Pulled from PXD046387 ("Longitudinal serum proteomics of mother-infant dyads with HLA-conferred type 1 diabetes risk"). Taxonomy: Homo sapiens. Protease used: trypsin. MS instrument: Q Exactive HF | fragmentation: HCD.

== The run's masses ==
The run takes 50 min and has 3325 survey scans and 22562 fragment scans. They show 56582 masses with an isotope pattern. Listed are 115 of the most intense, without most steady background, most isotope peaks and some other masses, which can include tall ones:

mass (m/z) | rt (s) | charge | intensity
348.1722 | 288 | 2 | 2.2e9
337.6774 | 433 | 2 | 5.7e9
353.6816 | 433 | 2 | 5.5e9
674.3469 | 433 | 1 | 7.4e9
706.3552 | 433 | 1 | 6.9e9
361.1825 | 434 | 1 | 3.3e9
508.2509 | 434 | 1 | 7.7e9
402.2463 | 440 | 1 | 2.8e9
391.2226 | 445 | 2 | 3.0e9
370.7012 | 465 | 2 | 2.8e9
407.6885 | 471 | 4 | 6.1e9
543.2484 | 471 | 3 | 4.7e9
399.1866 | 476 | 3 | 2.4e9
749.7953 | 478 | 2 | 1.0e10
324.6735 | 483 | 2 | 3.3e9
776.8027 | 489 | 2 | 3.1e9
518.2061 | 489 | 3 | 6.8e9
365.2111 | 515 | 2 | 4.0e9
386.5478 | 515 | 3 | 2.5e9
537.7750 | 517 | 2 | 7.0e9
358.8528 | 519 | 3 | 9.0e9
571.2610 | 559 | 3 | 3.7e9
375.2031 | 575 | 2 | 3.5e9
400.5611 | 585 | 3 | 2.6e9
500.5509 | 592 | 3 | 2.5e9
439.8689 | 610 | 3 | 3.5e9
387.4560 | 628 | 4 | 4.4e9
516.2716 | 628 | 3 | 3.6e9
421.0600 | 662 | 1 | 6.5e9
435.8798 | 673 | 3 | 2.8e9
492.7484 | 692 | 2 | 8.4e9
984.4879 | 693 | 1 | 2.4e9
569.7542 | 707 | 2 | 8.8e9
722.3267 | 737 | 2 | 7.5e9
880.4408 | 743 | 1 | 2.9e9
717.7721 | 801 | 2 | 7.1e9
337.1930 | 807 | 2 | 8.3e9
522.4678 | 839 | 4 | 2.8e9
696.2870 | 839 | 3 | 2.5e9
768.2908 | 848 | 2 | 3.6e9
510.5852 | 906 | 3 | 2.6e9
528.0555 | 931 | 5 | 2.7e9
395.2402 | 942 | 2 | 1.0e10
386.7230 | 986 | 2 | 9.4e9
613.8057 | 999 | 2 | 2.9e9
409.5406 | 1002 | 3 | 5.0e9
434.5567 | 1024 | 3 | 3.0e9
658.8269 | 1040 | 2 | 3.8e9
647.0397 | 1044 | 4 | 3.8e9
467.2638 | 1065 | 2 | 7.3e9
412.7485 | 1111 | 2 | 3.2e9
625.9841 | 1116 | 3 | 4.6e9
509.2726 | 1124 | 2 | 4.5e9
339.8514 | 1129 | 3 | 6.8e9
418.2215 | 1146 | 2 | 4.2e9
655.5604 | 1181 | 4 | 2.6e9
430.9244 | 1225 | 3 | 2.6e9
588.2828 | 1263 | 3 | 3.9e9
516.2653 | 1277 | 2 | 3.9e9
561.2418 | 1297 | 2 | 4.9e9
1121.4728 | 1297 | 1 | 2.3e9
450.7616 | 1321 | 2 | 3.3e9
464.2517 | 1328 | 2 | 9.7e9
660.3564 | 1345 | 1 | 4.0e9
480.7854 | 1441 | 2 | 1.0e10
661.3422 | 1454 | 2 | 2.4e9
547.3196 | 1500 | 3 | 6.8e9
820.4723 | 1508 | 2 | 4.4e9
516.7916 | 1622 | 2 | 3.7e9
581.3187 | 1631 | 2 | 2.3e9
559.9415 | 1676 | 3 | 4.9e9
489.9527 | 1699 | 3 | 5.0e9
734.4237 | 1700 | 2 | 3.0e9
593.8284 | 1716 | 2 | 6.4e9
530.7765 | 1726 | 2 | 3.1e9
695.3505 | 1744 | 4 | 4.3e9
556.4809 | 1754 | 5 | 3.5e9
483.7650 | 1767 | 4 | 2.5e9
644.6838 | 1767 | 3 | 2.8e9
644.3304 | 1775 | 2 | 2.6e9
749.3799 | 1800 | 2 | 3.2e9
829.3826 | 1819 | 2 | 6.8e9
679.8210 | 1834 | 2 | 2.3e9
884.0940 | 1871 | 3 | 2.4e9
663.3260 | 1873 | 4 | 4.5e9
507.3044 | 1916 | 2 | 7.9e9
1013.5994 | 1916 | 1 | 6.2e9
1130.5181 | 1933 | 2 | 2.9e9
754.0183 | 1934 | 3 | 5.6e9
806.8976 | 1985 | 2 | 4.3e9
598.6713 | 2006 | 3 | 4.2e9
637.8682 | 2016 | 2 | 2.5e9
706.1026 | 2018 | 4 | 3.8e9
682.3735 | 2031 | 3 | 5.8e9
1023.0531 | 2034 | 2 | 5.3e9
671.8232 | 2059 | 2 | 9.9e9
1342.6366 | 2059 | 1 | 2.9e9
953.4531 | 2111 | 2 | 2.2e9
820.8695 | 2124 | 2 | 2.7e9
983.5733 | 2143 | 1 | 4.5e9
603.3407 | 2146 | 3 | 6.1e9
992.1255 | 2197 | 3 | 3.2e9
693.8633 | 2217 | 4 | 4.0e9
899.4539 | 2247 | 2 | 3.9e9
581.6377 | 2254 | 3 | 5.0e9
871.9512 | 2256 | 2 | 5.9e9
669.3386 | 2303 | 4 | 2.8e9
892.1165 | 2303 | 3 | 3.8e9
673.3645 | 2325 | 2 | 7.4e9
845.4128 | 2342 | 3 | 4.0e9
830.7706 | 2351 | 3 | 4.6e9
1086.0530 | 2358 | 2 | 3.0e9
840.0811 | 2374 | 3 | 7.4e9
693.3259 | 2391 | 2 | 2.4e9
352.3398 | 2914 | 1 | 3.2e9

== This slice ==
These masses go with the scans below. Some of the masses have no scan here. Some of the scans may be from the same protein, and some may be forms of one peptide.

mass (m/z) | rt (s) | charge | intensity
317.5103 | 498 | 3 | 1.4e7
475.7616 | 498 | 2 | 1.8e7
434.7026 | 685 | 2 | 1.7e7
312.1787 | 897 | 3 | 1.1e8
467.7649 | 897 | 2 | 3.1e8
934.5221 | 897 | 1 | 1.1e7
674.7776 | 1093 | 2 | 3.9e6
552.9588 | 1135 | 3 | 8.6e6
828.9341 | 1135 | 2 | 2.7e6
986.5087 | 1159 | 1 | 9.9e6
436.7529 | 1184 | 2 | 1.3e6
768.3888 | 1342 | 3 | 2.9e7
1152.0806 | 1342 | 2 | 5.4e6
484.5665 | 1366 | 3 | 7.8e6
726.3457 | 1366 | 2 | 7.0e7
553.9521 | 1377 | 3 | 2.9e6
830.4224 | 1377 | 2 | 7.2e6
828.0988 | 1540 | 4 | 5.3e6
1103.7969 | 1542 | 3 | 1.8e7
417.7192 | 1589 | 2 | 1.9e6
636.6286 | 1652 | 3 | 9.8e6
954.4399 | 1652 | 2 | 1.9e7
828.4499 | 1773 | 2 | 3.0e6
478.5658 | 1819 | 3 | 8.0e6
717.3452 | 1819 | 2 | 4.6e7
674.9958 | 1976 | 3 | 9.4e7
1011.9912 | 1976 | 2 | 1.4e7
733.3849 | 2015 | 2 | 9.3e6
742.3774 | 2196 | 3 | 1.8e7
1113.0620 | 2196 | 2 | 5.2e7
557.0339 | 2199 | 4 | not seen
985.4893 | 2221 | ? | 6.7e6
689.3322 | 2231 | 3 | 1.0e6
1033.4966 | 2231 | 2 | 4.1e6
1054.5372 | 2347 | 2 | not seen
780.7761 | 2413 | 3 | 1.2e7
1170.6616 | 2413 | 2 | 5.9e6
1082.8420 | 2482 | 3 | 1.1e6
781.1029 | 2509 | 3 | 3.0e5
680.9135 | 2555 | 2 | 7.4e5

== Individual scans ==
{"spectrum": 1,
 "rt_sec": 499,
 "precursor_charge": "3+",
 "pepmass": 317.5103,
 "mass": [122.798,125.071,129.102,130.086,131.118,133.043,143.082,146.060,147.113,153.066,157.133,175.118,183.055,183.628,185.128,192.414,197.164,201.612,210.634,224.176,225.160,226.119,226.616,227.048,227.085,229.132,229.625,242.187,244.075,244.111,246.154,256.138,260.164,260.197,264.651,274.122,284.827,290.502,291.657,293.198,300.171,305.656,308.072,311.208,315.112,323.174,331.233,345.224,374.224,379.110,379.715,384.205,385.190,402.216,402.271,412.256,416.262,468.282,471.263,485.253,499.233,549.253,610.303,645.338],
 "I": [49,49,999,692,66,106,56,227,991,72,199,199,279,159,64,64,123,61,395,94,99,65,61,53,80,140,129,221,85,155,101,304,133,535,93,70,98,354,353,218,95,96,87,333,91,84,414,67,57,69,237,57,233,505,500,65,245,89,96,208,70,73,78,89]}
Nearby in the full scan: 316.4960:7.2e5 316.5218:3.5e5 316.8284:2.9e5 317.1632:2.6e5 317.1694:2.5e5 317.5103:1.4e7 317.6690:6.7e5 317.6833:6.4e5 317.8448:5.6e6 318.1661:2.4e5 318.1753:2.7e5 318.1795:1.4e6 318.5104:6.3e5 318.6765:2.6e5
Proposed peptides:
  KLC[+57.0215]M[+15.9949]AALK (99%)
Fragment annotation: y1+ +K (147.113); y2+ +L (260.197); y3+ +A (331.233); y4+ +A (402.271); b2+ +KL (242.187); b3+ +C[+57.0215] (402.216); b3++ (201.612); b4+ +M[+15.9949] (549.253); y1-H2O+ (129.102); y1-NH3+ (130.086); y6-CH4SO+ (645.338); b2-H2O+ (224.176); b2-NH3+ (225.160); b3-H2O+ (384.205); b3-NH3+ (385.190); b4-CH4SO+ (485.253); a3+ (374.224); C[+57.0215]M[+15.9949]A internal (379.110); imm(C(cam)) (133.043)

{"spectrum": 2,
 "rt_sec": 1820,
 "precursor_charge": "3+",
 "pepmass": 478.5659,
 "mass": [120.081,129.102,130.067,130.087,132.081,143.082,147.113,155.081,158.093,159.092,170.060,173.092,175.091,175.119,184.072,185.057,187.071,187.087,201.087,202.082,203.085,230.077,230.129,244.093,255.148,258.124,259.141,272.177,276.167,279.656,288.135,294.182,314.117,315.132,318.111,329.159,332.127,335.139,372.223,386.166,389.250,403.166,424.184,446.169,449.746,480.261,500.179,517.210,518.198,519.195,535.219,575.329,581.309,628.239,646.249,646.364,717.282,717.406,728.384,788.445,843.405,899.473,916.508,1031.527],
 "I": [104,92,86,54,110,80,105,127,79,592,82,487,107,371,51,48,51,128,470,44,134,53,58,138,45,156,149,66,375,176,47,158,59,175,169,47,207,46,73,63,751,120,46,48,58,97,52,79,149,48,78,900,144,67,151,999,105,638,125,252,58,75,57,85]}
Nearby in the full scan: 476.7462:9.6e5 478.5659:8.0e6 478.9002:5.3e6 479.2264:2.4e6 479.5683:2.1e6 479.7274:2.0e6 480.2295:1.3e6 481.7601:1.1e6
Proposed peptides:
  AEMADQAAAWLTR (99%)
Fragment annotation: y1+ +R (175.119); y2+ +T (276.167); y3+ +L (389.250); y4+ +W (575.329); y5+ +A (646.364); y6+ +A (717.406); y7+ +A (788.445); y8+ +Q (916.508); y9+ +D (1031.527); b2+ +AE (201.087); b3+ +M (332.127); b4+ +A (403.166); b6+ +DQ (646.249); b7+ +A (717.282); y1-NH3+ (158.093); y2-NH3+ (259.141); y3-NH3+ (372.223); y4-NH3++ (279.656); y8-NH3+ (899.473); y8-H2O++ (449.746); b3-H2O+ (314.117); b5-H2O+ (500.179); b6-H2O+ (628.239); a2+ (173.092); AA internal (143.082); MA-CO internal (175.091); AD internal (187.071); MA internal (203.085); AW-CO internal (230.129); DQ internal (244.093); AW internal (258.124); ADQ internal (315.132); MAD internal (318.111); AAW internal (329.159); ADQA internal (386.166); MADQ internal (446.169); imm(W) (159.092)

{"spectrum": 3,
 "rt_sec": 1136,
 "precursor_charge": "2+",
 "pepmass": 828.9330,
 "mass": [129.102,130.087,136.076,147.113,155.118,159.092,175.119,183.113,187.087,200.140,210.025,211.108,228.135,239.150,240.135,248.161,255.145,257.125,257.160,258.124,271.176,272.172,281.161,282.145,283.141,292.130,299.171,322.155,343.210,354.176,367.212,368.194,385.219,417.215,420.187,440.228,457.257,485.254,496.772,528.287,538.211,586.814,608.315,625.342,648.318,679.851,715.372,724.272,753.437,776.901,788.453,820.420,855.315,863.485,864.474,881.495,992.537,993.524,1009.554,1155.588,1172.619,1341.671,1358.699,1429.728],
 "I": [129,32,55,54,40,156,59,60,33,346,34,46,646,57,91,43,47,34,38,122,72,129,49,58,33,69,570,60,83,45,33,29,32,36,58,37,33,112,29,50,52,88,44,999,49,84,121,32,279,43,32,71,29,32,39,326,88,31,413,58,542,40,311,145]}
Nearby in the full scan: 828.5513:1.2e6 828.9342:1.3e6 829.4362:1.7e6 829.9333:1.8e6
Proposed peptides:
  NLAWYQQKPGQAPR (99%)
Fragment annotation: y1+ +R (175.119); y2+ +P (272.172); y3+ +A (343.210); y5+ +GQ (528.287); y6+ +P (625.342); y7+ +K (753.437); y8+ +Q (881.495); y9+ +Q (1009.554); y10+ +Y (1172.619); y10++ (586.814); y11+ +W (1358.699); y11++ (679.851); y12+ +A (1429.728); y12++ (715.372); b2+ +NL (228.135); b3+ +A (299.171); b4+ +W (485.254); b5+ +Y (648.318); y2-NH3+ (255.145); y6-NH3+ (608.315); y8-NH3+ (864.474); y9-NH3+ (992.537); y9-NH3++ (496.772); y10-NH3+ (1155.588); y11-NH3+ (1341.671); b2-NH3+ (211.108); b3-H2O+ (281.161); b3-NH3+ (282.145); a2+ (200.140); a3+ (271.176); a4+ (457.257); p-NH3++ (820.420); QQ internal (257.125); QK internal (257.160); AW internal (258.124); PGQ internal (283.141); YQ internal (292.130); PGQA internal (354.176); QQK internal (385.219); YQQ internal (420.187); imm(Y) (136.076); imm(W) (159.092)

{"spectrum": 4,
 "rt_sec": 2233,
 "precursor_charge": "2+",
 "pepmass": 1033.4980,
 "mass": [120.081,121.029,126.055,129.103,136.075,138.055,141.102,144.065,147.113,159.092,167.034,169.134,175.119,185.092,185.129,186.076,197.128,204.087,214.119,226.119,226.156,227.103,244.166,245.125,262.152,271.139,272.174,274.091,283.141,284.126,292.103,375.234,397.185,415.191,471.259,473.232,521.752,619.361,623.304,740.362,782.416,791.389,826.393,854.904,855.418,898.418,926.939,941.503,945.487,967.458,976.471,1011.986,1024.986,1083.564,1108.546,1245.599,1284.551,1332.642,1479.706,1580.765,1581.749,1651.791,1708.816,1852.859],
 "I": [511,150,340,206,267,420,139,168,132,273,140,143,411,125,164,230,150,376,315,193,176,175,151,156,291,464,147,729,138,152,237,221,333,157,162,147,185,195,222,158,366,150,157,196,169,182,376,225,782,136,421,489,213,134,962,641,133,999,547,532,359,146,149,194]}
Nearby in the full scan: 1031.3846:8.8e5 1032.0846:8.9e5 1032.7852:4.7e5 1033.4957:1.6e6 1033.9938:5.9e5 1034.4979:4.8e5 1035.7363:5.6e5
Proposed peptides:
  [+43.0058]-AVGSGATFSHYYYMILSR (90%)
Fragment annotation: y1+ +R (175.119); y2+ +S (262.152); y3+ +L (375.234); y5+ +MI (619.361); y6+ +Y (782.416); y7+ +Y (945.487); y8+ +Y (1108.546); y9+ +H (1245.599); y9++ (623.304); y10+ +S (1332.642); y11+ +F (1479.706); y11++ (740.362); y12+ +T (1580.765); y13+ +A (1651.791); y13++ (826.393); y14+ +G (1708.816); y14++ (854.904); y15++ +S (898.418); y16+ +G (1852.859); y16++ (926.939); y17++ +V (976.471); b2+ +[+43.0058]-AV (214.119); b3+ +G (271.139); b5+ +SG (415.191); b12+ (1284.551); y2-NH3+ (245.125); y17-H2O++ (967.458); b5-H2O+ (397.185); p-NH3++ (1024.986); imm(F) (120.081); imm(Y) (136.075)

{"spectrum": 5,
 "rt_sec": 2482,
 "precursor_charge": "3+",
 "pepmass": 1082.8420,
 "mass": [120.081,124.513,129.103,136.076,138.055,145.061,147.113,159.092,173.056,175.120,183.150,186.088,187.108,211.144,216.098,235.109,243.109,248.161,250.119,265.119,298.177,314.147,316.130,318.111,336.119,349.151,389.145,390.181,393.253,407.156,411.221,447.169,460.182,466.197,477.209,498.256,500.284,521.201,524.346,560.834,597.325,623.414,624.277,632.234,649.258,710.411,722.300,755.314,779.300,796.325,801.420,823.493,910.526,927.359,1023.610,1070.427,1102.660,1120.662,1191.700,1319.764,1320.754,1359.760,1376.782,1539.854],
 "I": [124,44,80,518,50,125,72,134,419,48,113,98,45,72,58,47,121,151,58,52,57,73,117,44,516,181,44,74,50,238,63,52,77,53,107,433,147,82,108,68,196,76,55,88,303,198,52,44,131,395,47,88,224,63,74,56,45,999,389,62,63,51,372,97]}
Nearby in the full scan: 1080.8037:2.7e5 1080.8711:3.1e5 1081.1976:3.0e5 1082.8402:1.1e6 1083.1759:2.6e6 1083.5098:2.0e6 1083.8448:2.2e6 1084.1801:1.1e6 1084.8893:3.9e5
Proposed peptides:
  [+43.0058]-EYANQFMWEYSTNYGQAPLSLLVSYTK (90%)
Fragment annotation: y1+ +K (147.113); y2+ +T (248.161); y3+ +Y (411.221); y4+ +S (498.256); y5+ +V (597.325); y6+ +L (710.411); y7+ +L (823.493); y8+ +S (910.526); y9+ +L (1023.610); y10+ +P (1120.662); y10++ (560.834); y11+ +A (1191.700); y12+ +Q (1319.764); y13+ +G (1376.782); y14+ +Y (1539.854); b1+ +[+43.0058]-E (173.056); b2+ +Y (336.119); b3+ +A (407.156); b4+ +N (521.201); b5+ +Q (649.258); b6+ +F (796.325); b7+ +M (927.359); y1-H2O+ (129.103); y10-H2O+ (1102.660); y13-NH3+ (1359.760); b2-H2O+ (318.111); b3-H2O+ (389.145); b5-NH3+ (632.234); b6-NH3+ (779.300); a1+ (145.061); PL-CO internal (183.150); AN internal (186.088); VS internal (187.108); PL internal (211.144); TN internal (216.098); YA internal (235.109); NQ internal (243.109); YT internal (265.119); PLS internal (298.177); ANQ internal (314.147); WE internal (316.130); YAN internal (349.151); MWE internal (447.169); YSTN internal (466.197); YANQ internal (477.209); PLSLL internal (524.346); PLSLLV internal (623.414); imm(F) (120.081); imm(Y) (136.076); imm(W) (159.092)

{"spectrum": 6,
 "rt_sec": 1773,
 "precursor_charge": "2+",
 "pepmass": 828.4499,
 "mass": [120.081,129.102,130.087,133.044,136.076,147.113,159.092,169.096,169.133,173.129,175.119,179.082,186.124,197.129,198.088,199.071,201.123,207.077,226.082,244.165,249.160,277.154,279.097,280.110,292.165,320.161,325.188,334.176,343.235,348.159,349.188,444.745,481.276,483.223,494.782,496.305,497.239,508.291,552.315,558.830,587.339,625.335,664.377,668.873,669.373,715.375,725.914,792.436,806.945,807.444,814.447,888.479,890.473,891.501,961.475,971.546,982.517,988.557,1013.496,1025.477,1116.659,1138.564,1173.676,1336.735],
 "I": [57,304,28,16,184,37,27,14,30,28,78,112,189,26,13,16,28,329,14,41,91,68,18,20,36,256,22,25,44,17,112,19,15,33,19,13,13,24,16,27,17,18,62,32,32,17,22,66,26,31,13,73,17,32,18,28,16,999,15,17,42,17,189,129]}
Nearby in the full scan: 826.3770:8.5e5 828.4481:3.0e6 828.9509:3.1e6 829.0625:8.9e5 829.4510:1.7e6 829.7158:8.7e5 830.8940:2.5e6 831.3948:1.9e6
Proposed peptides:
  [+43.0058]-YIYGKPVQGVAYVR (85%)
Fragment annotation: y1+ +R (175.119); y4+ +AYV (508.291); y6+ +GV (664.377); y7+ +Q (792.436); y8+ +V (891.501); y9+ +P (988.557); y9++ (494.782); y10+ +K (1116.659); y10++ (558.830); y11+ +G (1173.676); y11++ (587.339); y12+ +Y (1336.735); y12++ (668.873); b1+ +[+43.0058]-Y (207.077); b2+ +I (320.161); b3+ +Y (483.223); a1+ (179.082); a2+ (292.165); PV-CO internal (169.133); GK internal (186.124); PV internal (197.129); IY-CO internal (249.160); IY internal (277.154); PVQ internal (325.188); IYG internal (334.176); YGK internal (349.188); PVQGV internal (481.276); PVQGVA internal (552.315); imm(Y) (136.076); y12++ isotope (669.373)

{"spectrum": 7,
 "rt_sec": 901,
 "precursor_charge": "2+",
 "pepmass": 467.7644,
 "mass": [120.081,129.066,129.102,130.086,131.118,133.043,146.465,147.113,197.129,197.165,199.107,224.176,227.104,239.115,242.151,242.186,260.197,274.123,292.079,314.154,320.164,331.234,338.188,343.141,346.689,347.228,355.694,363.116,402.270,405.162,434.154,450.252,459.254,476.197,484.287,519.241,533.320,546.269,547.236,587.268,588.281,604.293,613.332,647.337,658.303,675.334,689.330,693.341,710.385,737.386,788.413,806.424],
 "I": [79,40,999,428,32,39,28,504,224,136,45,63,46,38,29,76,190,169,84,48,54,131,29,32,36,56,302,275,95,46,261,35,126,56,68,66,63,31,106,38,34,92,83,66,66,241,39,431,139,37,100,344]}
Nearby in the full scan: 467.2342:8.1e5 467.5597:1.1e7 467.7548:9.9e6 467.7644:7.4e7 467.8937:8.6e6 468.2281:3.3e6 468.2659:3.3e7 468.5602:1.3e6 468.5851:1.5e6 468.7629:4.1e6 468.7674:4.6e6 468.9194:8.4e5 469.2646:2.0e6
Relative to scan 1, the neutral mass is about 15.99 Da lighter. Shared peaks include scan 1's b2+, y1+, y2+, y3+ and y4+.
Proposed peptides:
  KLC[+57.0215]MAALK (99%)
Fragment annotation: y1+ +K (147.113); y2+ +L (260.197); y3+ +A (331.234); y4+ +A (402.270); y6+ +C[+57.0215]M (693.341); y7+ +L (806.424); b2+ +KL (242.186); b5+ +C[+57.0215]MA (604.293); b6+ +A (675.334); b7+ +L (788.413); y1-H2O+ (129.102); y1-NH3+ (130.086); b2-H2O+ (224.176); b5-NH3+ (587.268); b6-NH3+ (658.303); a6+ (647.337); p-NH3++ (459.254); LC[+57.0215] internal (274.123); C[+57.0215]M internal (292.079); C[+57.0215]MA internal (363.116); LC[+57.0215]M internal (405.162); C[+57.0215]MAA internal (434.154); LC[+57.0215]MA internal (476.197); imm(C(cam)) (133.043)

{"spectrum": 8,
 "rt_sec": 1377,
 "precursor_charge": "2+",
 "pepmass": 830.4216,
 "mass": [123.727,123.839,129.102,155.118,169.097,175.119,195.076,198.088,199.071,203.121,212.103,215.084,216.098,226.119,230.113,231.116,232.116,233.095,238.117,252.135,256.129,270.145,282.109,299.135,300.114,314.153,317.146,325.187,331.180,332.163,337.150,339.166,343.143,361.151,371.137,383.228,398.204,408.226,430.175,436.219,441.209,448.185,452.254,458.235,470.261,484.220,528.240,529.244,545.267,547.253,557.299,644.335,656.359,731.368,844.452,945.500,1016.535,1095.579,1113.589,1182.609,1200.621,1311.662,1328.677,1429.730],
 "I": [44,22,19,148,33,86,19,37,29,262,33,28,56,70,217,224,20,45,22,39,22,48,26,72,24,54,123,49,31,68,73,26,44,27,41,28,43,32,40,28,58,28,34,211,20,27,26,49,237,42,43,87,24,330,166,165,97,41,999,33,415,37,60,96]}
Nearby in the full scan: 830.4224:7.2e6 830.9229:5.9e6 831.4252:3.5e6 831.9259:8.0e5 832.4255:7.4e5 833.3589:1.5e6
Proposed peptides:
  VMTQSPATLSVSPGER (99%)
Fragment annotation: y1+ +R (175.119); y4+ +PGE (458.235); y5+ +S (545.267); y6+ +V (644.335); y7+ +S (731.368); y8+ +L (844.452); y9+ +T (945.500); y10+ +A (1016.535); y11+ +P (1113.589); y11++ (557.299); y12+ +S (1200.621); y13+ +Q (1328.677); y14+ +T (1429.730); b2+ +VM (231.116); b3+ +T (332.163); b5+ +QS (547.253); y4-NH3+ (441.209); y5-NH3+ (528.240); y11-H2O+ (1095.579); y12-H2O+ (1182.609); y13-NH3+ (1311.662); b3-H2O+ (314.153); b5-H2O+ (529.244); a2+ (203.121); PA internal (169.097); QS-H2O internal (198.088); TQ-H2O internal (212.103); MT-H2O internal (215.084); QS internal (216.098); TQ internal (230.113); MT internal (233.095); SPA-H2O internal (238.117); PAT-H2O internal (252.135); SPA internal (256.129); PAT internal (270.145); TQS-H2O internal (299.135); TQS internal (317.146); MTQ-H2O internal (343.143); MTQ internal (361.151); PATL internal (383.228); MTQS internal (448.185); PATLS internal (470.261)

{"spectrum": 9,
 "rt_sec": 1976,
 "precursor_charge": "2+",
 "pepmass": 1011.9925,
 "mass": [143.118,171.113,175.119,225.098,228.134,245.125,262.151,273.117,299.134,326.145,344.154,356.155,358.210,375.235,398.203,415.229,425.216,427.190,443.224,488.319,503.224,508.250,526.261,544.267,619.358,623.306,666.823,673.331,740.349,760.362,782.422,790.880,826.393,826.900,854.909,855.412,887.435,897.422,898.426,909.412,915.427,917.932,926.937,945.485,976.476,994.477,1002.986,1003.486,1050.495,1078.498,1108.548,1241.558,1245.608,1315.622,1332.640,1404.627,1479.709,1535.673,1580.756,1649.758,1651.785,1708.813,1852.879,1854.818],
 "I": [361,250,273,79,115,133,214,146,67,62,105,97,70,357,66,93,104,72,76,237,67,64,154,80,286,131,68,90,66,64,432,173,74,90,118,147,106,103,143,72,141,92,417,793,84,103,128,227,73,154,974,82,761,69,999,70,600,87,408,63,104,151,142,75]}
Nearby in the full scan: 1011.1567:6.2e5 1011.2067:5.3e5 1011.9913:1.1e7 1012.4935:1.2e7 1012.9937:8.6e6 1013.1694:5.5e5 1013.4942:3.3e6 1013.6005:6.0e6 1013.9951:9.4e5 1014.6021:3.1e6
Against scan 4, this peptide measures about 43.01 Da lighter. Shared peaks include that scan's y13+, y13++, y14+, y14++, y15++, y16+, y16++ and y17++. Shifted by that mass: scan 4's b2+ to 171.113, b3+ to 228.134, b12+ to 1241.558.
Proposed peptides:
  AVGSGATFSHYYYMILSR (99%)
Fragment annotation: y1+ +R (175.119); y2+ +S (262.151); y3+ +L (375.235); y4+ +I (488.319); y5+ +M (619.358); y6+ +Y (782.422); y7+ +Y (945.485); y8+ +Y (1108.548); y9+ +H (1245.608); y9++ (623.306); y10+ +S (1332.640); y10++ (666.823); y11+ +F (1479.709); y12+ +T (1580.756); y12++ (790.880); y13+ +A (1651.785); y13++ (826.393); y14+ +G (1708.813); y14++ (854.909); y15++ +S (898.426); y16+ +G (1852.879); y16++ (926.937); y17++ +V (976.476); b2+ +AV (171.113); b3+ +G (228.134); b6+ +SGA (443.224); b7+ +T (544.267); b10+ +FSH (915.427); b11+ +Y (1078.498); b12+ +Y (1241.558); b13+ +Y (1404.627); b14+ +M (1535.673); y2-NH3+ (245.125); y3-NH3+ (358.210); y10-NH3+ (1315.622); y16-H2O++ (917.932); b6-H2O+ (425.216); b7-H2O+ (526.261); b8-H2O+ (673.331); b9-H2O+ (760.362); b10-H2O+ (897.422); a2+ (143.118); a6+ (415.229); a10+ (887.435); a11+ (1050.495); p-H2O++ (1002.986); SH internal (225.098); GSGA internal (273.117); y13++ isotope (826.900); y14++ isotope (855.412); p-H2O++ isotope (1003.486)

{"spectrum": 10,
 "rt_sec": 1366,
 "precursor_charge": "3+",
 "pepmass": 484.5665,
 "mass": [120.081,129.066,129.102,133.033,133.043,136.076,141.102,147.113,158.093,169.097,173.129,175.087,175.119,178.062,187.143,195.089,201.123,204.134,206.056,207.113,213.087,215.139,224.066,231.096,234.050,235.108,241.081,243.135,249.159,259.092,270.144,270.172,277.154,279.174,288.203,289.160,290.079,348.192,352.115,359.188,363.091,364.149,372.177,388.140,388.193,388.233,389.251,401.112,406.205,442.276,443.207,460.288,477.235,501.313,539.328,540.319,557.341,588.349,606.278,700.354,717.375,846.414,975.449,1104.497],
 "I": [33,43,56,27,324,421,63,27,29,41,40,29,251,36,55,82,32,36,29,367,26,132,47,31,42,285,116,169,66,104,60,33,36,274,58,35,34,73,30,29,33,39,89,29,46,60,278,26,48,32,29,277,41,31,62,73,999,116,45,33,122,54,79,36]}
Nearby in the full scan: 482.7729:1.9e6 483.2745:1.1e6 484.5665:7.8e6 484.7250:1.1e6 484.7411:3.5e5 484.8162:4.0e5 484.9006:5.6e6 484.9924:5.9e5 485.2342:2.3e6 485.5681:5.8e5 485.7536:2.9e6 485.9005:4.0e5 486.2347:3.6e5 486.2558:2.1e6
Proposed peptides:
  AYLEEEC[+57.0215]PATLR (99%)
Fragment annotation: y1+ +R (175.119); y2+ +L (288.203); y3+ +T (389.251); y4+ +A (460.288); y5+ +P (557.341); y5++ (279.174); y6+ +C[+57.0215] (717.375); y6++ (359.188); y7+ +E (846.414); y8+ +E (975.449); y9+ +E (1104.497); b2+ +AY (235.108); b3+ +L (348.192); b4+ +E (477.235); b5+ +E (606.278); y1-NH3+ (158.093); y4-H2O+ (442.276); y5-H2O+ (539.328); y5-NH3+ (540.319); y5-H2O++ (270.172); a2+ (207.113); PA-CO internal (141.102); PA internal (169.097); TL-CO internal (187.143); TL internal (215.139); EE-CO internal (231.096); EE-H2O internal (241.081); LE internal (243.135); YL-CO internal (249.159); EE internal (259.092); PAT internal (270.144); YL internal (277.154); EC[+57.0215] internal (290.079); LEE internal (372.177); imm(C(cam)) (133.043); imm(Y) (136.076)

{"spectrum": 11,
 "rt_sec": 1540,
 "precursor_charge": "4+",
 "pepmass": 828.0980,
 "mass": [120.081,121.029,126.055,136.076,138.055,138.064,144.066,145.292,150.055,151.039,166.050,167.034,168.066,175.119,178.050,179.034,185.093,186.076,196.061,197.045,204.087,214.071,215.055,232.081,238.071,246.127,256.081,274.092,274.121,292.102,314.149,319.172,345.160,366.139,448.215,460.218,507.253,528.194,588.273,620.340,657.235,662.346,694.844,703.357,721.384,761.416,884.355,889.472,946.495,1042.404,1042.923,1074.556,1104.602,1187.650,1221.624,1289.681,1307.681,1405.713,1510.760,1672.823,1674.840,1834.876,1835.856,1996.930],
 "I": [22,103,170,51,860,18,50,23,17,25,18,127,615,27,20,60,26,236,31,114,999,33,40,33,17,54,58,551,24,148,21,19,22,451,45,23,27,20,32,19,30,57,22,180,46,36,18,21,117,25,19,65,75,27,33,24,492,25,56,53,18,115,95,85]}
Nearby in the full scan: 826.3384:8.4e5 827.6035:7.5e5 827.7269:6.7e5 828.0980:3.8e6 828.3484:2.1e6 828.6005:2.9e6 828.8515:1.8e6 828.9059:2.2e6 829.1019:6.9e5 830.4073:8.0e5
Proposed peptides:
  GLN[+2204.7724]VTLSSTGR (90%)
Fragment annotation: y1+ +R (175.119); y5+ (507.253); y6+ +L (620.340); y7+ +T (721.384); HexNAc fragment oxonium (138.055); HexNAc fragment oxonium (144.066); HexNAc-2H2O oxonium (168.066); HexNAc-H2O oxonium (186.076); HexNAc oxonium (204.087); NeuAc-H2O oxonium (274.092); NeuAc oxonium (292.102); HexHexNAc oxonium (366.139); Hex2HexNAc oxonium (528.194); HexHexNAcNeuAc oxonium (657.235); Y0+ (1104.602); Y1+ (1307.681); Y2+ (1510.760); Y3+ (1672.823); Y4+ (1834.876); Y5+ (1996.930)

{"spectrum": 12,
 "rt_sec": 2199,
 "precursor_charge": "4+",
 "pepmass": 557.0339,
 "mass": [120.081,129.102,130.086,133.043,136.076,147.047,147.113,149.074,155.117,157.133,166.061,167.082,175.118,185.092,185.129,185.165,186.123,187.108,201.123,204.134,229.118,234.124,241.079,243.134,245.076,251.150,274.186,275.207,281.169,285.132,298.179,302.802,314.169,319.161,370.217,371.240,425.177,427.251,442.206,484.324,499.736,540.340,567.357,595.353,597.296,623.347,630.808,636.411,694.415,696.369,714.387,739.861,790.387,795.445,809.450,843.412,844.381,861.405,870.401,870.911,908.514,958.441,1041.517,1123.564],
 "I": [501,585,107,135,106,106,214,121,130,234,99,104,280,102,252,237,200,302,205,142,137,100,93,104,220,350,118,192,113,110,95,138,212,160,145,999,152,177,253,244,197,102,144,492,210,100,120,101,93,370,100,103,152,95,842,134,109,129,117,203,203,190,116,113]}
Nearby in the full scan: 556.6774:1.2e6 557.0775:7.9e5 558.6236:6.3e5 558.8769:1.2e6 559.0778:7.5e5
Proposed peptides:
  ALEILQEEDLIDEDDIPVR (99%)
Fragment annotation: y1+ +R (175.118); y2+ +V (274.186); y3+ +P (371.240); y3++ (186.123); y4+ +I (484.324); y6+ +DD (714.387); y7+ +E (843.412); y8+ +D (958.441); b2+ +AL (185.129); b3+ +E (314.169); b4+ +I (427.251); b5+ +L (540.340); b9+ (1041.517); y6-H2O+ (696.369); a2+ (157.133)

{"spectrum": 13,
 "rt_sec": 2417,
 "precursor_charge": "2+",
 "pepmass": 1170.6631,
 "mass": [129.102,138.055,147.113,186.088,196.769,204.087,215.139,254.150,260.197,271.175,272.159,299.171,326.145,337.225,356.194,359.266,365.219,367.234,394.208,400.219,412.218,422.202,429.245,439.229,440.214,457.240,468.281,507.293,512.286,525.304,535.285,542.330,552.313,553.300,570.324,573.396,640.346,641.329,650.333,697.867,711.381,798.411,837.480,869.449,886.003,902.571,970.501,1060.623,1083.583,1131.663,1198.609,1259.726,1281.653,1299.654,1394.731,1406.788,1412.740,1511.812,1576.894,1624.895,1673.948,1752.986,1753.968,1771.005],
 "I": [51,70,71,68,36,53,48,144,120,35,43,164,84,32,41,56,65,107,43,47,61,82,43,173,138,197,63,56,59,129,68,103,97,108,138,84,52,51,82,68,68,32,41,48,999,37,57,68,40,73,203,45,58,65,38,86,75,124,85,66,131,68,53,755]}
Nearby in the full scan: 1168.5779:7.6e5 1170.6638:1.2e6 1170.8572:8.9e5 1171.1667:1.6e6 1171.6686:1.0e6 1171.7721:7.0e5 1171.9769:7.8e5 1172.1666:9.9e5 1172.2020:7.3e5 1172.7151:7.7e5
Proposed peptides:
  NALTGLPPGLFQASATLDTLVLK (99%)
Fragment annotation: y1+ +K (147.113); y2+ +L (260.197); y3+ +V (359.266); y5+ +TL (573.396); y10+ (1060.623); y11+ +A (1131.663); y12+ +Q (1259.726); y13+ +F (1406.788); y15+ +GL (1576.894); y16+ +P (1673.948); y16++ (837.480); y17+ +P (1771.005); y17++ (886.003); b2+ +NA (186.088); b3+ +L (299.171); b4+ +T (400.219); b5+ +G (457.240); b6+ +L (570.324); y1-H2O+ (129.102); y17-H2O+ (1752.986); y17-NH3+ (1753.968); b5-H2O+ (439.229); b5-NH3+ (440.214); b6-H2O+ (552.313); b6-NH3+ (553.300); a3+ (271.175); a5+ (429.245); a6+ (542.330); LT internal (215.139); LTG-H2O internal (254.150); LTG internal (272.159); GLPP internal (365.219); PPGLF internal (512.286); PPGLFQ internal (640.346)

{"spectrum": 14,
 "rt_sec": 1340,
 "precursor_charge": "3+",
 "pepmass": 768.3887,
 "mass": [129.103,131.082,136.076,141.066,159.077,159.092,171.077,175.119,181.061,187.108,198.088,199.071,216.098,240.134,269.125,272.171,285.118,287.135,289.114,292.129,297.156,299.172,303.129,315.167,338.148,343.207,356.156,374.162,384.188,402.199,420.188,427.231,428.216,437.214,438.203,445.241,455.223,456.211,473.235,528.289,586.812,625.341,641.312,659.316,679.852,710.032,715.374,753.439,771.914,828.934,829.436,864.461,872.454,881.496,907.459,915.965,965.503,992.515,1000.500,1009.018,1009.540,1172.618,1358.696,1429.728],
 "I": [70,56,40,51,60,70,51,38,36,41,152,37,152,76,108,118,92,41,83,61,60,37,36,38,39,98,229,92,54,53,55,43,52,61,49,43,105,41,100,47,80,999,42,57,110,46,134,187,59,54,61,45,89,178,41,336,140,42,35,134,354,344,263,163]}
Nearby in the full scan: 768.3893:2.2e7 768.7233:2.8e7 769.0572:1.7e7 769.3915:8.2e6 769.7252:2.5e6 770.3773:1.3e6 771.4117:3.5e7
Against scan 3, the neutral mass is about 646.29 Da heavier. Recurring here: that scan's y7+, y8+, y10+, y10++, y11+, y11++, y12+ and y12++.
Proposed peptides:
  ASQSVSSNLAWYQQKPGQAPR (99%)
Fragment annotation: y1+ +R (175.119); y2+ +P (272.171); y3+ +A (343.207); y5+ +GQ (528.289); y6+ +P (625.341); y7+ +K (753.439); y8+ +Q (881.496); y10+ +YQ (1172.618); y10++ (586.812); y11+ +W (1358.696); y11++ (679.852); y12+ +A (1429.728); y12++ (715.374); y13++ +L (771.914); y14++ +N (828.934); y15++ +S (872.454); y16++ +S (915.965); y17++ +V (965.503); y18++ +S (1009.018); b2+ +AS (159.077); b3+ +Q (287.135); b4+ +S (374.162); b5+ +V (473.235); y8-NH3+ (864.461); y16-NH3++ (907.459); y18-NH3++ (1000.500); b2-H2O+ (141.066); b3-H2O+ (269.125); b4-H2O+ (356.156); b5-H2O+ (455.223); b5-NH3+ (456.211); a2+ (131.082); a5+ (445.241); SV internal (187.108); SQ-H2O internal (198.088); SQ internal (216.098); SQS-H2O internal (285.118); SSN internal (289.114); YQ internal (292.129); QAP internal (297.156); NLA internal (299.172); SQS internal (303.129); QSV internal (315.167); SQSV internal (402.199); YQQ internal (420.188); imm(Y) (136.076); imm(W) (159.092); y14++ isotope (829.436)

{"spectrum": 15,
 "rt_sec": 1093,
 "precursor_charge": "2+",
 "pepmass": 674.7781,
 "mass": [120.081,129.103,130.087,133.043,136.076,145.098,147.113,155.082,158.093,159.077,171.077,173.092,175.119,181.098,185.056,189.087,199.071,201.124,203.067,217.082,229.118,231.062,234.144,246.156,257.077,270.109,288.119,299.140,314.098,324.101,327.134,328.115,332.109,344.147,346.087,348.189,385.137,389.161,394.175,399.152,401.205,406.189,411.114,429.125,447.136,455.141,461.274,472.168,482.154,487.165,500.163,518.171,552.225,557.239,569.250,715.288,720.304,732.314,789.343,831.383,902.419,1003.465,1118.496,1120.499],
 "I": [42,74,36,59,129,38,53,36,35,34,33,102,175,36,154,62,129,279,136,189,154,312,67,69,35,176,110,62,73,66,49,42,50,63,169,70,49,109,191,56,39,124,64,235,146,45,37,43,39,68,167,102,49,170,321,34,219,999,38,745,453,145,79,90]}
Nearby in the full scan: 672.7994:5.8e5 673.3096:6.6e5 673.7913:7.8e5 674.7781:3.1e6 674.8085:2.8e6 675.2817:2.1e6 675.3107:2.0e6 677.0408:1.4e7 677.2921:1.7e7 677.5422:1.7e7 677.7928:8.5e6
Proposed peptides:
  [+27.9949]-SDDTAVYYC[+57.0215]AR (75%)
  S[+27.9949]DDTAVYYC[+57.0215]AR (15%)
Localization is not certain.
Fragment annotation, assuming the first: y1+ +R (175.119); y2+ +A (246.156); y3+ +C[+57.0215] (406.189); y4+ +Y (569.250); y5+ +Y (732.314); y6+ +V (831.383); y7+ +A (902.419); y8+ +T (1003.465); y9+ +D (1118.496); b2+ +[+27.9949]-SD (231.062); b3+ +D (346.087); b4+ +T (447.136); b5+ +A (518.171); y1-NH3+ (158.093); y3-NH3+ (389.161); y4-NH3+ (552.225); y5-NH3+ (715.288); b4-H2O+ (429.125); b5-H2O+ (500.163); a2+ (203.067); TA-CO internal (145.098); TA-H2O internal (155.082); TA internal (173.092); DT-CO internal (189.087); DT-H2O internal (199.071); DT internal (217.082); DTA-H2O internal (270.109); DTA internal (288.119); YY-CO internal (299.140); DDT-H2O internal (314.098); YC[+57.0215] internal (324.101); YY internal (327.134); DDT internal (332.109); YYC[+57.0215] internal (487.165); imm(C(cam)) (133.043); imm(Y) (136.076)

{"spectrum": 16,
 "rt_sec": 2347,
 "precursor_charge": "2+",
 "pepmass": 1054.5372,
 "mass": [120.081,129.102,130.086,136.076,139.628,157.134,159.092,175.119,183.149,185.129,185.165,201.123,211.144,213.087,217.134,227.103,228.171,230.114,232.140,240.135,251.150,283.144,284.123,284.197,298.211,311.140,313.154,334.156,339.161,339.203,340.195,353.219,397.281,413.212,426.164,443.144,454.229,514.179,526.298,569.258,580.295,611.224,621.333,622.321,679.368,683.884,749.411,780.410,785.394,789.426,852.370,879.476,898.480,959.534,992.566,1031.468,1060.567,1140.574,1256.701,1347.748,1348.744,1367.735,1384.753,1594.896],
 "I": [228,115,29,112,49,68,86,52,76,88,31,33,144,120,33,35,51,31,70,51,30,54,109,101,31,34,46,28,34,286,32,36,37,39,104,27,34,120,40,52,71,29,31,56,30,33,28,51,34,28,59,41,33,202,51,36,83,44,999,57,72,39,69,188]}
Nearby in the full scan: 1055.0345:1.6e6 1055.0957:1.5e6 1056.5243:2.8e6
Proposed peptides:
  DDPDAPLQPVTPLQLFEGR (99%)
Fragment annotation: y1+ +R (175.119); y2+ +G (232.140); y5+ +LFE (621.333); y8+ +PLQ (959.534); y9+ +T (1060.567); y11+ +PV (1256.701); y12+ +Q (1384.753); y13++ +L (749.411); y14+ +P (1594.896); b4+ (443.144); b5+ +A (514.179); b6+ +P (611.224); b8+ +LQ (852.370); y12-NH3+ (1367.735); y12-H2O++ (683.884); y14-NH3++ (789.426); b10-NH3+ (1031.468); PL-CO internal (183.149); VT internal (201.123); PL internal (211.144); DP internal (213.087); PDA internal (284.123); PLQ internal (339.203); PDAPLQ internal (622.321); imm(F) (120.081)

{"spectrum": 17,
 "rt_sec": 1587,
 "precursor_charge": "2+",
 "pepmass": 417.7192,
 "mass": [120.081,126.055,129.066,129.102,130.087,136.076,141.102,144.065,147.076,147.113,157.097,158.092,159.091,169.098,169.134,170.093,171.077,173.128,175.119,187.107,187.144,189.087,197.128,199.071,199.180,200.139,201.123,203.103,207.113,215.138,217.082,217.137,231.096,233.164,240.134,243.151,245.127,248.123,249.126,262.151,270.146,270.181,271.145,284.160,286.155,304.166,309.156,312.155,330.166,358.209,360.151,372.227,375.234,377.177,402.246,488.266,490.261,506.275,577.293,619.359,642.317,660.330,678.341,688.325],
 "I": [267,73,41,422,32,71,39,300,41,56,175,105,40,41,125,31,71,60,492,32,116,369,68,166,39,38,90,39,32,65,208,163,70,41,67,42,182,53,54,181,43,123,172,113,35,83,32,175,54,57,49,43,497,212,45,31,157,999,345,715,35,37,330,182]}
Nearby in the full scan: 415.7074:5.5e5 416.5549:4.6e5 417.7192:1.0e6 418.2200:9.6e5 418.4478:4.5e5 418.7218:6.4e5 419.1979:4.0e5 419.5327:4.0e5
Proposed peptides:
  [+43.0058]-LTSLSDR (90%)
Fragment annotation: y1+ +R (175.119); y3+ +SD (377.177); y4+ +L (490.261); y5+ +S (577.293); y6+ +T (678.341); b1+ +[+43.0058]-L (157.097); y1-NH3+ (158.092); y3-NH3+ (360.151); b2-H2O+ (240.134); a1+ (129.102)

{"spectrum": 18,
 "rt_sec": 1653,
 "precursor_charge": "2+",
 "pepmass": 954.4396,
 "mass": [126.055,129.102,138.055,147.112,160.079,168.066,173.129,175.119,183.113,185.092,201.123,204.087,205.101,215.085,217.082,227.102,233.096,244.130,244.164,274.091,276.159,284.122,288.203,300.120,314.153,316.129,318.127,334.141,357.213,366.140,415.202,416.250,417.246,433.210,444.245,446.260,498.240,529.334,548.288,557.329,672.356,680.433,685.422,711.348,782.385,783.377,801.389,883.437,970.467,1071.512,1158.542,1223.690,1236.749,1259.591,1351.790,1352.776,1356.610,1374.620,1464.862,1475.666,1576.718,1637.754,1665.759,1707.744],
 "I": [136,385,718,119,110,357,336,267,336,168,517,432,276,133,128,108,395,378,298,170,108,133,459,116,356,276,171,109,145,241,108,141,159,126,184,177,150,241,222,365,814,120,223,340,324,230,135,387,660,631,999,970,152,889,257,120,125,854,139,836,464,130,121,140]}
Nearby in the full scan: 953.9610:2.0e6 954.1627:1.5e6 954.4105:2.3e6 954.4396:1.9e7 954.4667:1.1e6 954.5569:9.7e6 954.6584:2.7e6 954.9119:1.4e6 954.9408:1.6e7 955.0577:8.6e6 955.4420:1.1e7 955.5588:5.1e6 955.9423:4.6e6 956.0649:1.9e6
Proposed peptides:
  VTMTTDTSTSTAYMELR (99%)
Fragment annotation: y1+ +R (175.119); y2+ +L (288.203); y3+ +E (417.246); y4+ +M (548.288); y5+ +Y (711.348); y6+ +A (782.385); y7+ +T (883.437); y8+ +S (970.467); y9+ +T (1071.512); y10+ +S (1158.542); y11+ +T (1259.591); y12+ +D (1374.620); y13+ +T (1475.666); y14+ +T (1576.718); y15+ +M (1707.744); b2+ +VT (201.123); b4+ +MT (433.210); y12-H2O+ (1356.610); b2-H2O+ (183.113); b3-H2O+ (314.153); b4-H2O+ (415.202); a2+ (173.129); TM-CO internal (205.101); TM-H2O internal (215.085); TD internal (217.082); TM internal (233.096); TTD-H2O internal (300.120); TMT-H2O internal (316.129); TTD internal (318.127); TMT internal (334.141)

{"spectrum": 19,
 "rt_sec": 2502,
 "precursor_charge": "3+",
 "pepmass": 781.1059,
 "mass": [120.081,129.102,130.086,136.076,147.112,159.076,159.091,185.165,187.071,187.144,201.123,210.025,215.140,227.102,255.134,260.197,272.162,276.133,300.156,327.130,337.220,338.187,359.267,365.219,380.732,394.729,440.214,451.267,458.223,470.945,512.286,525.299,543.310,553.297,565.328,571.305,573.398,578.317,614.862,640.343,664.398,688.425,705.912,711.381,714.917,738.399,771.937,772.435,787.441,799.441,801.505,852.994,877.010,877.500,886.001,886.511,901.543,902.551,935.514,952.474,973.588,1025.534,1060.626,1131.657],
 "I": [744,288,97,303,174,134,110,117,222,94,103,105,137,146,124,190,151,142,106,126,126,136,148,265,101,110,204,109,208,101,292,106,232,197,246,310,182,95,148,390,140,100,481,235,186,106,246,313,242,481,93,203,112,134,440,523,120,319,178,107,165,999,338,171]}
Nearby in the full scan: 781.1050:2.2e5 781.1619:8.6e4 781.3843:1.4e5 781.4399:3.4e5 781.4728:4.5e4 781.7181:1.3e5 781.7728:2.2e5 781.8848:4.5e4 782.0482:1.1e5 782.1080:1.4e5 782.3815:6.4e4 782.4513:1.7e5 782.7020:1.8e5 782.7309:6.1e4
Compared with scan 13, the neutral mass is about 0.98 Da heavier. The peaks in common include scan 13's y1+, y2+, y3+, y5+, y10+, y11+ and y17++. Shifted by that mass: scan 13's b2+ to 187.071, b3+ to 300.156, b5+ to 458.223, b6+ to 571.305.
Proposed peptides:
  N[+0.9840]ALTGLPPGLFQASATLDTLVLK (98%)
Fragment annotation: y1+ +K (147.112); y2+ +L (260.197); y3+ +V (359.267); y5+ +TL (573.398); y6+ +D (688.425); y7+ +L (801.505); y8+ +T (902.551); y9+ +A (973.588); y10+ +S (1060.626); y11+ +A (1131.657); y17++ (886.001); b2+ +N[+0.9840]A (187.071); b3+ +L (300.156); b5+ +TG (458.223); b6+ +L (571.305); b10+ (935.514); y1-H2O+ (129.102); y1-NH3+ (130.086); y17-H2O++ (877.010); y17-NH3++ (877.500); b5-H2O+ (440.214); b6-H2O+ (553.297); a2+ (159.076); a3+ (272.162); a6+ (543.310); GLPP internal (365.219); PPGLF internal (512.286); PPGLFQ internal (640.343); imm(F) (120.081)

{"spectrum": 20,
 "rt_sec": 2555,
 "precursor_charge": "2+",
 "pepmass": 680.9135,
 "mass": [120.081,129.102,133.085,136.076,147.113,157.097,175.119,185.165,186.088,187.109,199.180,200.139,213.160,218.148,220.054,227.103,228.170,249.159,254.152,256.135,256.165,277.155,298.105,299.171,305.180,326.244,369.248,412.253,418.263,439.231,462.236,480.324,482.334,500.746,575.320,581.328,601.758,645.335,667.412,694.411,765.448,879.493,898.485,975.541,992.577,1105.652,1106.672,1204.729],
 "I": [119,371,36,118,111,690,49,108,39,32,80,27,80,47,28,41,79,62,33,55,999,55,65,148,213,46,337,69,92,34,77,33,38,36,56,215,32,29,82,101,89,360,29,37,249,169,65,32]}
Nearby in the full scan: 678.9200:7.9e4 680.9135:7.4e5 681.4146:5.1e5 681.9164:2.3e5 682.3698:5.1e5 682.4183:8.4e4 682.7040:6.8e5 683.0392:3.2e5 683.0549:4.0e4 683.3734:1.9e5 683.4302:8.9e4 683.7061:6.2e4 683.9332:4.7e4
Proposed peptides:
  [+43.0058]-LVLLNAIYLSAK (90%)
Fragment annotation: y1+ +K (147.113); y2+ +A (218.148); y3+ +S (305.180); y4+ +L (418.263); y5+ +Y (581.328); y6+ +I (694.411); y7+ +A (765.448); y8+ +N (879.493); y9+ +L (992.577); y10+ +L (1105.652); y11+ +V (1204.729); b1+ +[+43.0058]-L (157.097); b2+ +V (256.165); b3+ +L (369.248); b4+ +L (482.334); b6+ +NA (667.412); y2-H2O+ (200.139); y9-NH3+ (975.541); a1+ (129.102); a2+ (228.170); VL-CO internal (185.165); NA internal (186.088); VL internal (213.160); IY-CO internal (249.159); IY internal (277.155); LNA internal (299.171); VLL internal (326.244); LLNA internal (412.253); NAIY internal (462.236); imm(Y) (136.076)

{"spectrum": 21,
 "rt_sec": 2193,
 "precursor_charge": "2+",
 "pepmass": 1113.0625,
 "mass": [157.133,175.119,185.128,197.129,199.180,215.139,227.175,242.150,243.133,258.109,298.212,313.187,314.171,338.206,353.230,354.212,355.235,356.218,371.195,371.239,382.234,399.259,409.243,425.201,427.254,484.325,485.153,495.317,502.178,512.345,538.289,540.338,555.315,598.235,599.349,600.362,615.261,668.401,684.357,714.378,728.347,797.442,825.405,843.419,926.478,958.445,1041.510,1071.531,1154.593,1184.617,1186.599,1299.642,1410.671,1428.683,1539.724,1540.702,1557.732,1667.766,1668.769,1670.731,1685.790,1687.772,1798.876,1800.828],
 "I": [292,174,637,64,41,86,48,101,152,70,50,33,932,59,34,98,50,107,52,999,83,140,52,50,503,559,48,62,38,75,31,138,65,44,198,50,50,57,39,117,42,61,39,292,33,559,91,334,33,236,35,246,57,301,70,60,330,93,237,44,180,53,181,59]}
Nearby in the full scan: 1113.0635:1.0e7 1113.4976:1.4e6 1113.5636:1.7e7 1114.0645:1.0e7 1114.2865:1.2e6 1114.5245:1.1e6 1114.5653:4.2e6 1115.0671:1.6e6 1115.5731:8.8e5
Same neutral mass as scan 12, at another charge and at about the same time. Recurring here: scan 12's b5+, b9+, y1+, y3+, y4+, y6+, y7+ and y8+.
Proposed peptides:
  ALEILQEEDLIDEDDIPVR (99%)
Fragment annotation: y1+ +R (175.119); y3+ +PV (371.239); y4+ +I (484.325); y5+ +D (599.349); y6+ +D (714.378); y7+ +E (843.419); y8+ +D (958.445); y9+ +I (1071.531); y10+ +L (1184.617); y11+ +D (1299.642); y12+ +E (1428.683); y13+ +E (1557.732); y14+ +Q (1685.790); y15+ +L (1798.876); b2+ +AL (185.128); b3+ +E (314.171); b4+ +I (427.254); b5+ +L (540.338); b6+ +Q (668.401); b7+ +E (797.442); b8+ +E (926.478); b9+ +D (1041.510); b10+ +L (1154.593); y3-H2O+ (353.230); y3-NH3+ (354.212); y7-H2O+ (825.405); y12-H2O+ (1410.671); y13-H2O+ (1539.724); y13-NH3+ (1540.702); y14-H2O+ (1667.766); y14-NH3+ (1668.769); b4-H2O+ (409.243); a2+ (157.133); a4+ (399.259); a5+ (512.345); PV internal (197.129); IL-CO internal (199.180); LE-CO internal (215.139); IL internal (227.175); LQ internal (242.150); LE internal (243.133); QE internal (258.109); LEI-H2O internal (338.206); ILQ internal (355.235); LEI internal (356.218); LQE internal (371.195); QEED internal (502.178)

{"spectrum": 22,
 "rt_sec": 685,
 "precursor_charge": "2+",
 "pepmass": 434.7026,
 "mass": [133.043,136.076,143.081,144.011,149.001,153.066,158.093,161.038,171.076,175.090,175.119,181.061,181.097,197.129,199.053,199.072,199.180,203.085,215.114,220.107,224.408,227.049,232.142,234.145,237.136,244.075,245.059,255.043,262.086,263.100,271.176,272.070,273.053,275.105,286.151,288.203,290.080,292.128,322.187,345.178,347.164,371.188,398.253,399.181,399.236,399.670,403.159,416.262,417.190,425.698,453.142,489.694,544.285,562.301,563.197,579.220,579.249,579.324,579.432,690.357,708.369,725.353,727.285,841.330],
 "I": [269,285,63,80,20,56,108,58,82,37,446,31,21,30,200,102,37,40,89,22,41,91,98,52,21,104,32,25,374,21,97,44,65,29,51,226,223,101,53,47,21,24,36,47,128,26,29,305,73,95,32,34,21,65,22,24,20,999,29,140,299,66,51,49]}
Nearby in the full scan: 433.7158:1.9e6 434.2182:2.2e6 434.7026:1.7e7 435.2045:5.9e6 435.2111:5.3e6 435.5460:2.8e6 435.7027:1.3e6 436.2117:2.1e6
Proposed peptides:
  EC[+57.0215]SIGFR (45%)
  C[+57.0215]ESIGFR (15%)
Two adjacent residues could be the other way round.
Fragment annotation, assuming the first: y1+ +R (175.119); y2+ +F (322.187); y5+ +SIG (579.324); b2+ +EC[+57.0215] (290.080); y1-NH3+ (158.093); y5-NH3+ (562.301); b2-H2O+ (272.070); a2+ (262.086); p-H2O++ (425.698); imm(C(cam)) (133.043)

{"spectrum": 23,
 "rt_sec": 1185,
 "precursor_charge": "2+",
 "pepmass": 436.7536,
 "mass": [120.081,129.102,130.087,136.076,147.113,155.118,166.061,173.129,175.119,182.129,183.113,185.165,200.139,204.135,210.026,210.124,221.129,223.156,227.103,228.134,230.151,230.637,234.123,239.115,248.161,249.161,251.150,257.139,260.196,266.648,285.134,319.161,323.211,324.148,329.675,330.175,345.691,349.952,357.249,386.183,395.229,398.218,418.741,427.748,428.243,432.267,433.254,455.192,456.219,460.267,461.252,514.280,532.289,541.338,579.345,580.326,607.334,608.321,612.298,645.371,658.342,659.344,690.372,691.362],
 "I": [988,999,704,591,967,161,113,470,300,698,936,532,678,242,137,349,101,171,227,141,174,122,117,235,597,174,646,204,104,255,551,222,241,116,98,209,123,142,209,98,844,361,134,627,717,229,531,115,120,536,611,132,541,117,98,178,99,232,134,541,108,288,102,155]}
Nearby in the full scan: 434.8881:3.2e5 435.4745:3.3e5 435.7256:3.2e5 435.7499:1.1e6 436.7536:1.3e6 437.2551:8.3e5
Proposed peptides:
  QVLHFTK (99%)
Fragment annotation: y1+ +K (147.113); y2+ +T (248.161); y3+ +F (395.229); y4+ +H (532.289); y4++ (266.648); y5+ +L (645.371); b2+ +QV (228.134); y1-H2O+ (129.102); y1-NH3+ (130.087); y2-H2O+ (230.151); y4-H2O+ (514.280); b2-H2O+ (210.124); b3-H2O+ (323.211); b4-H2O+ (460.267); b4-NH3+ (461.252); b4-H2O++ (230.637); b5-H2O+ (607.334); b5-NH3+ (608.321); a2+ (200.139); p-H2O++ (427.748); p-NH3++ (428.243); LH-CO internal (223.156); LH internal (251.150); HF-CO internal (257.139); HF internal (285.134); HFT internal (386.183); LHF internal (398.218); imm(F) (120.081)

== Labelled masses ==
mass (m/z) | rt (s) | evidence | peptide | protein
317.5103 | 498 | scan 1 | KLC[+57.0215]M[+15.9949]AALK | GC
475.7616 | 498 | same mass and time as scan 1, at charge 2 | KLC[+57.0215]M[+15.9949]AALK | GC
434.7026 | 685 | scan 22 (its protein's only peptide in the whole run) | EC[+57.0215]SIGFR (only a guess) | NID1, if the peptide is right (rests on one peptide)
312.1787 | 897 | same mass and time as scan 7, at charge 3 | KLC[+57.0215]MAALK | GC
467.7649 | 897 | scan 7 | KLC[+57.0215]MAALK | GC
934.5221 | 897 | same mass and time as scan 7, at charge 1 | KLC[+57.0215]MAALK | GC
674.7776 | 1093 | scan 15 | [+27.9949]-SDDTAVYYC[+57.0215]AR (site uncertain) | IGHV1-18 (or a close relative)
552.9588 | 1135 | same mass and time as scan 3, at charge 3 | NLAWYQQKPGQAPR | IGKV3D-15 (or a close relative)
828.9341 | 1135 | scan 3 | NLAWYQQKPGQAPR | IGKV3D-15 (or a close relative)
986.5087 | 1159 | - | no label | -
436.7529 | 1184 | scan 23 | QVLHFTK | C4B (or a close relative)
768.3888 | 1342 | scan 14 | ASQSVSSNLAWYQQKPGQAPR | IGKV3D-15 (or a close relative)
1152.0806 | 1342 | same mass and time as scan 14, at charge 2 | ASQSVSSNLAWYQQKPGQAPR | IGKV3D-15 (or a close relative)
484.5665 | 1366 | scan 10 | AYLEEEC[+57.0215]PATLR | AZGP1
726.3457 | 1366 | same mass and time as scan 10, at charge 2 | AYLEEEC[+57.0215]PATLR | AZGP1
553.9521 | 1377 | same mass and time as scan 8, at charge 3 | VMTQSPATLSVSPGER | IGKV3D-15 (or a close relative)
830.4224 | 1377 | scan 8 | VMTQSPATLSVSPGER | IGKV3D-15 (or a close relative)
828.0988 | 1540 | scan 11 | GLN[+2204.7724]VTLSSTGR | C4B (or a close relative)
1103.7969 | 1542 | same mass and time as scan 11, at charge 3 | GLN[+2204.7724]VTLSSTGR | C4B (or a close relative)
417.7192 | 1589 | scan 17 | [+43.0058]-LTSLSDR | C4B (or a close relative)
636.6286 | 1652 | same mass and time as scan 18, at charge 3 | VTMTTDTSTSTAYMELR | IGHV1-18
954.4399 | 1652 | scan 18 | VTMTTDTSTSTAYMELR | IGHV1-18
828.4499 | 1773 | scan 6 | [+43.0058]-YIYGKPVQGVAYVR | C4B (or a close relative)
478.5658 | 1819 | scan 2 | AEMADQAAAWLTR | C4B
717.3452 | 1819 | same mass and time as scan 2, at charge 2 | AEMADQAAAWLTR | C4B
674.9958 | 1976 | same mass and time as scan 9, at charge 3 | AVGSGATFSHYYYMILSR | C4B (or a close relative)
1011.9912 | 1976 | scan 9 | AVGSGATFSHYYYMILSR | C4B (or a close relative)
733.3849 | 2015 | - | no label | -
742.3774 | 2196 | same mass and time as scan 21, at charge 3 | ALEILQEEDLIDEDDIPVR | C4B (or a close relative)
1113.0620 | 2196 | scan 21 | ALEILQEEDLIDEDDIPVR | C4B (or a close relative)
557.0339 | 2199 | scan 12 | ALEILQEEDLIDEDDIPVR | C4B (or a close relative)
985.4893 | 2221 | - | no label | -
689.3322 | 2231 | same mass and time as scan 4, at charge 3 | [+43.0058]-AVGSGATFSHYYYMILSR | C4B (or a close relative)
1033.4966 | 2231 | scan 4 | [+43.0058]-AVGSGATFSHYYYMILSR | C4B (or a close relative)
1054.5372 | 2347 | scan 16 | DDPDAPLQPVTPLQLFEGR | C4B (or a close relative)
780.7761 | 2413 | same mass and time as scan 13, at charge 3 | NALTGLPPGLFQASATLDTLVLK | LRG1
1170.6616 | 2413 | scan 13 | NALTGLPPGLFQASATLDTLVLK | LRG1
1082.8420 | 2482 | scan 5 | [+43.0058]-EYANQFMWEYSTNYGQAPLSLLVSYTK | GC
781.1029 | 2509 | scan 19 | N[+0.9840]ALTGLPPGLFQASATLDTLVLK | LRG1
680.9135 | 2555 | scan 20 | [+43.0058]-LVLLNAIYLSAK | SERPING1

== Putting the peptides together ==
- Scans 1, 5 and 7: 2 peptides of Vitamin D-binding protein (GC, P02774). These scans cover residues 120-127 and 154-180 of its 474 residues.
- Scans 2, 4, 6, 9, 11, 12, 16, 17, 21 and 23: 8 peptides of Complement C4-B (C4B, P0C0L5). These scans cover residues 270-283, 495-512, 757-775, 1279-1291, 1326-1336, 1429-1447, 1504-1510 and 1649-1655 of its 1744 residues. 7 of the peptides could also come from a close relative.
- Scans 3, 8 and 14: 3 peptides of Immunoglobulin kappa variable 3D-15 (IGKV3D-15, A0A087WSY6). These scans cover residues 23-38 and 45-65 of its 115 residues. Each could also come from a close relative.
- Scans 15 and 18: 2 peptides of Immunoglobulin heavy variable 1-18 (IGHV1-18, A0A0C4DH31). These scans cover residues 87-103 and 107-117 of its 117 residues. 1 of the peptides could also come from a close relative.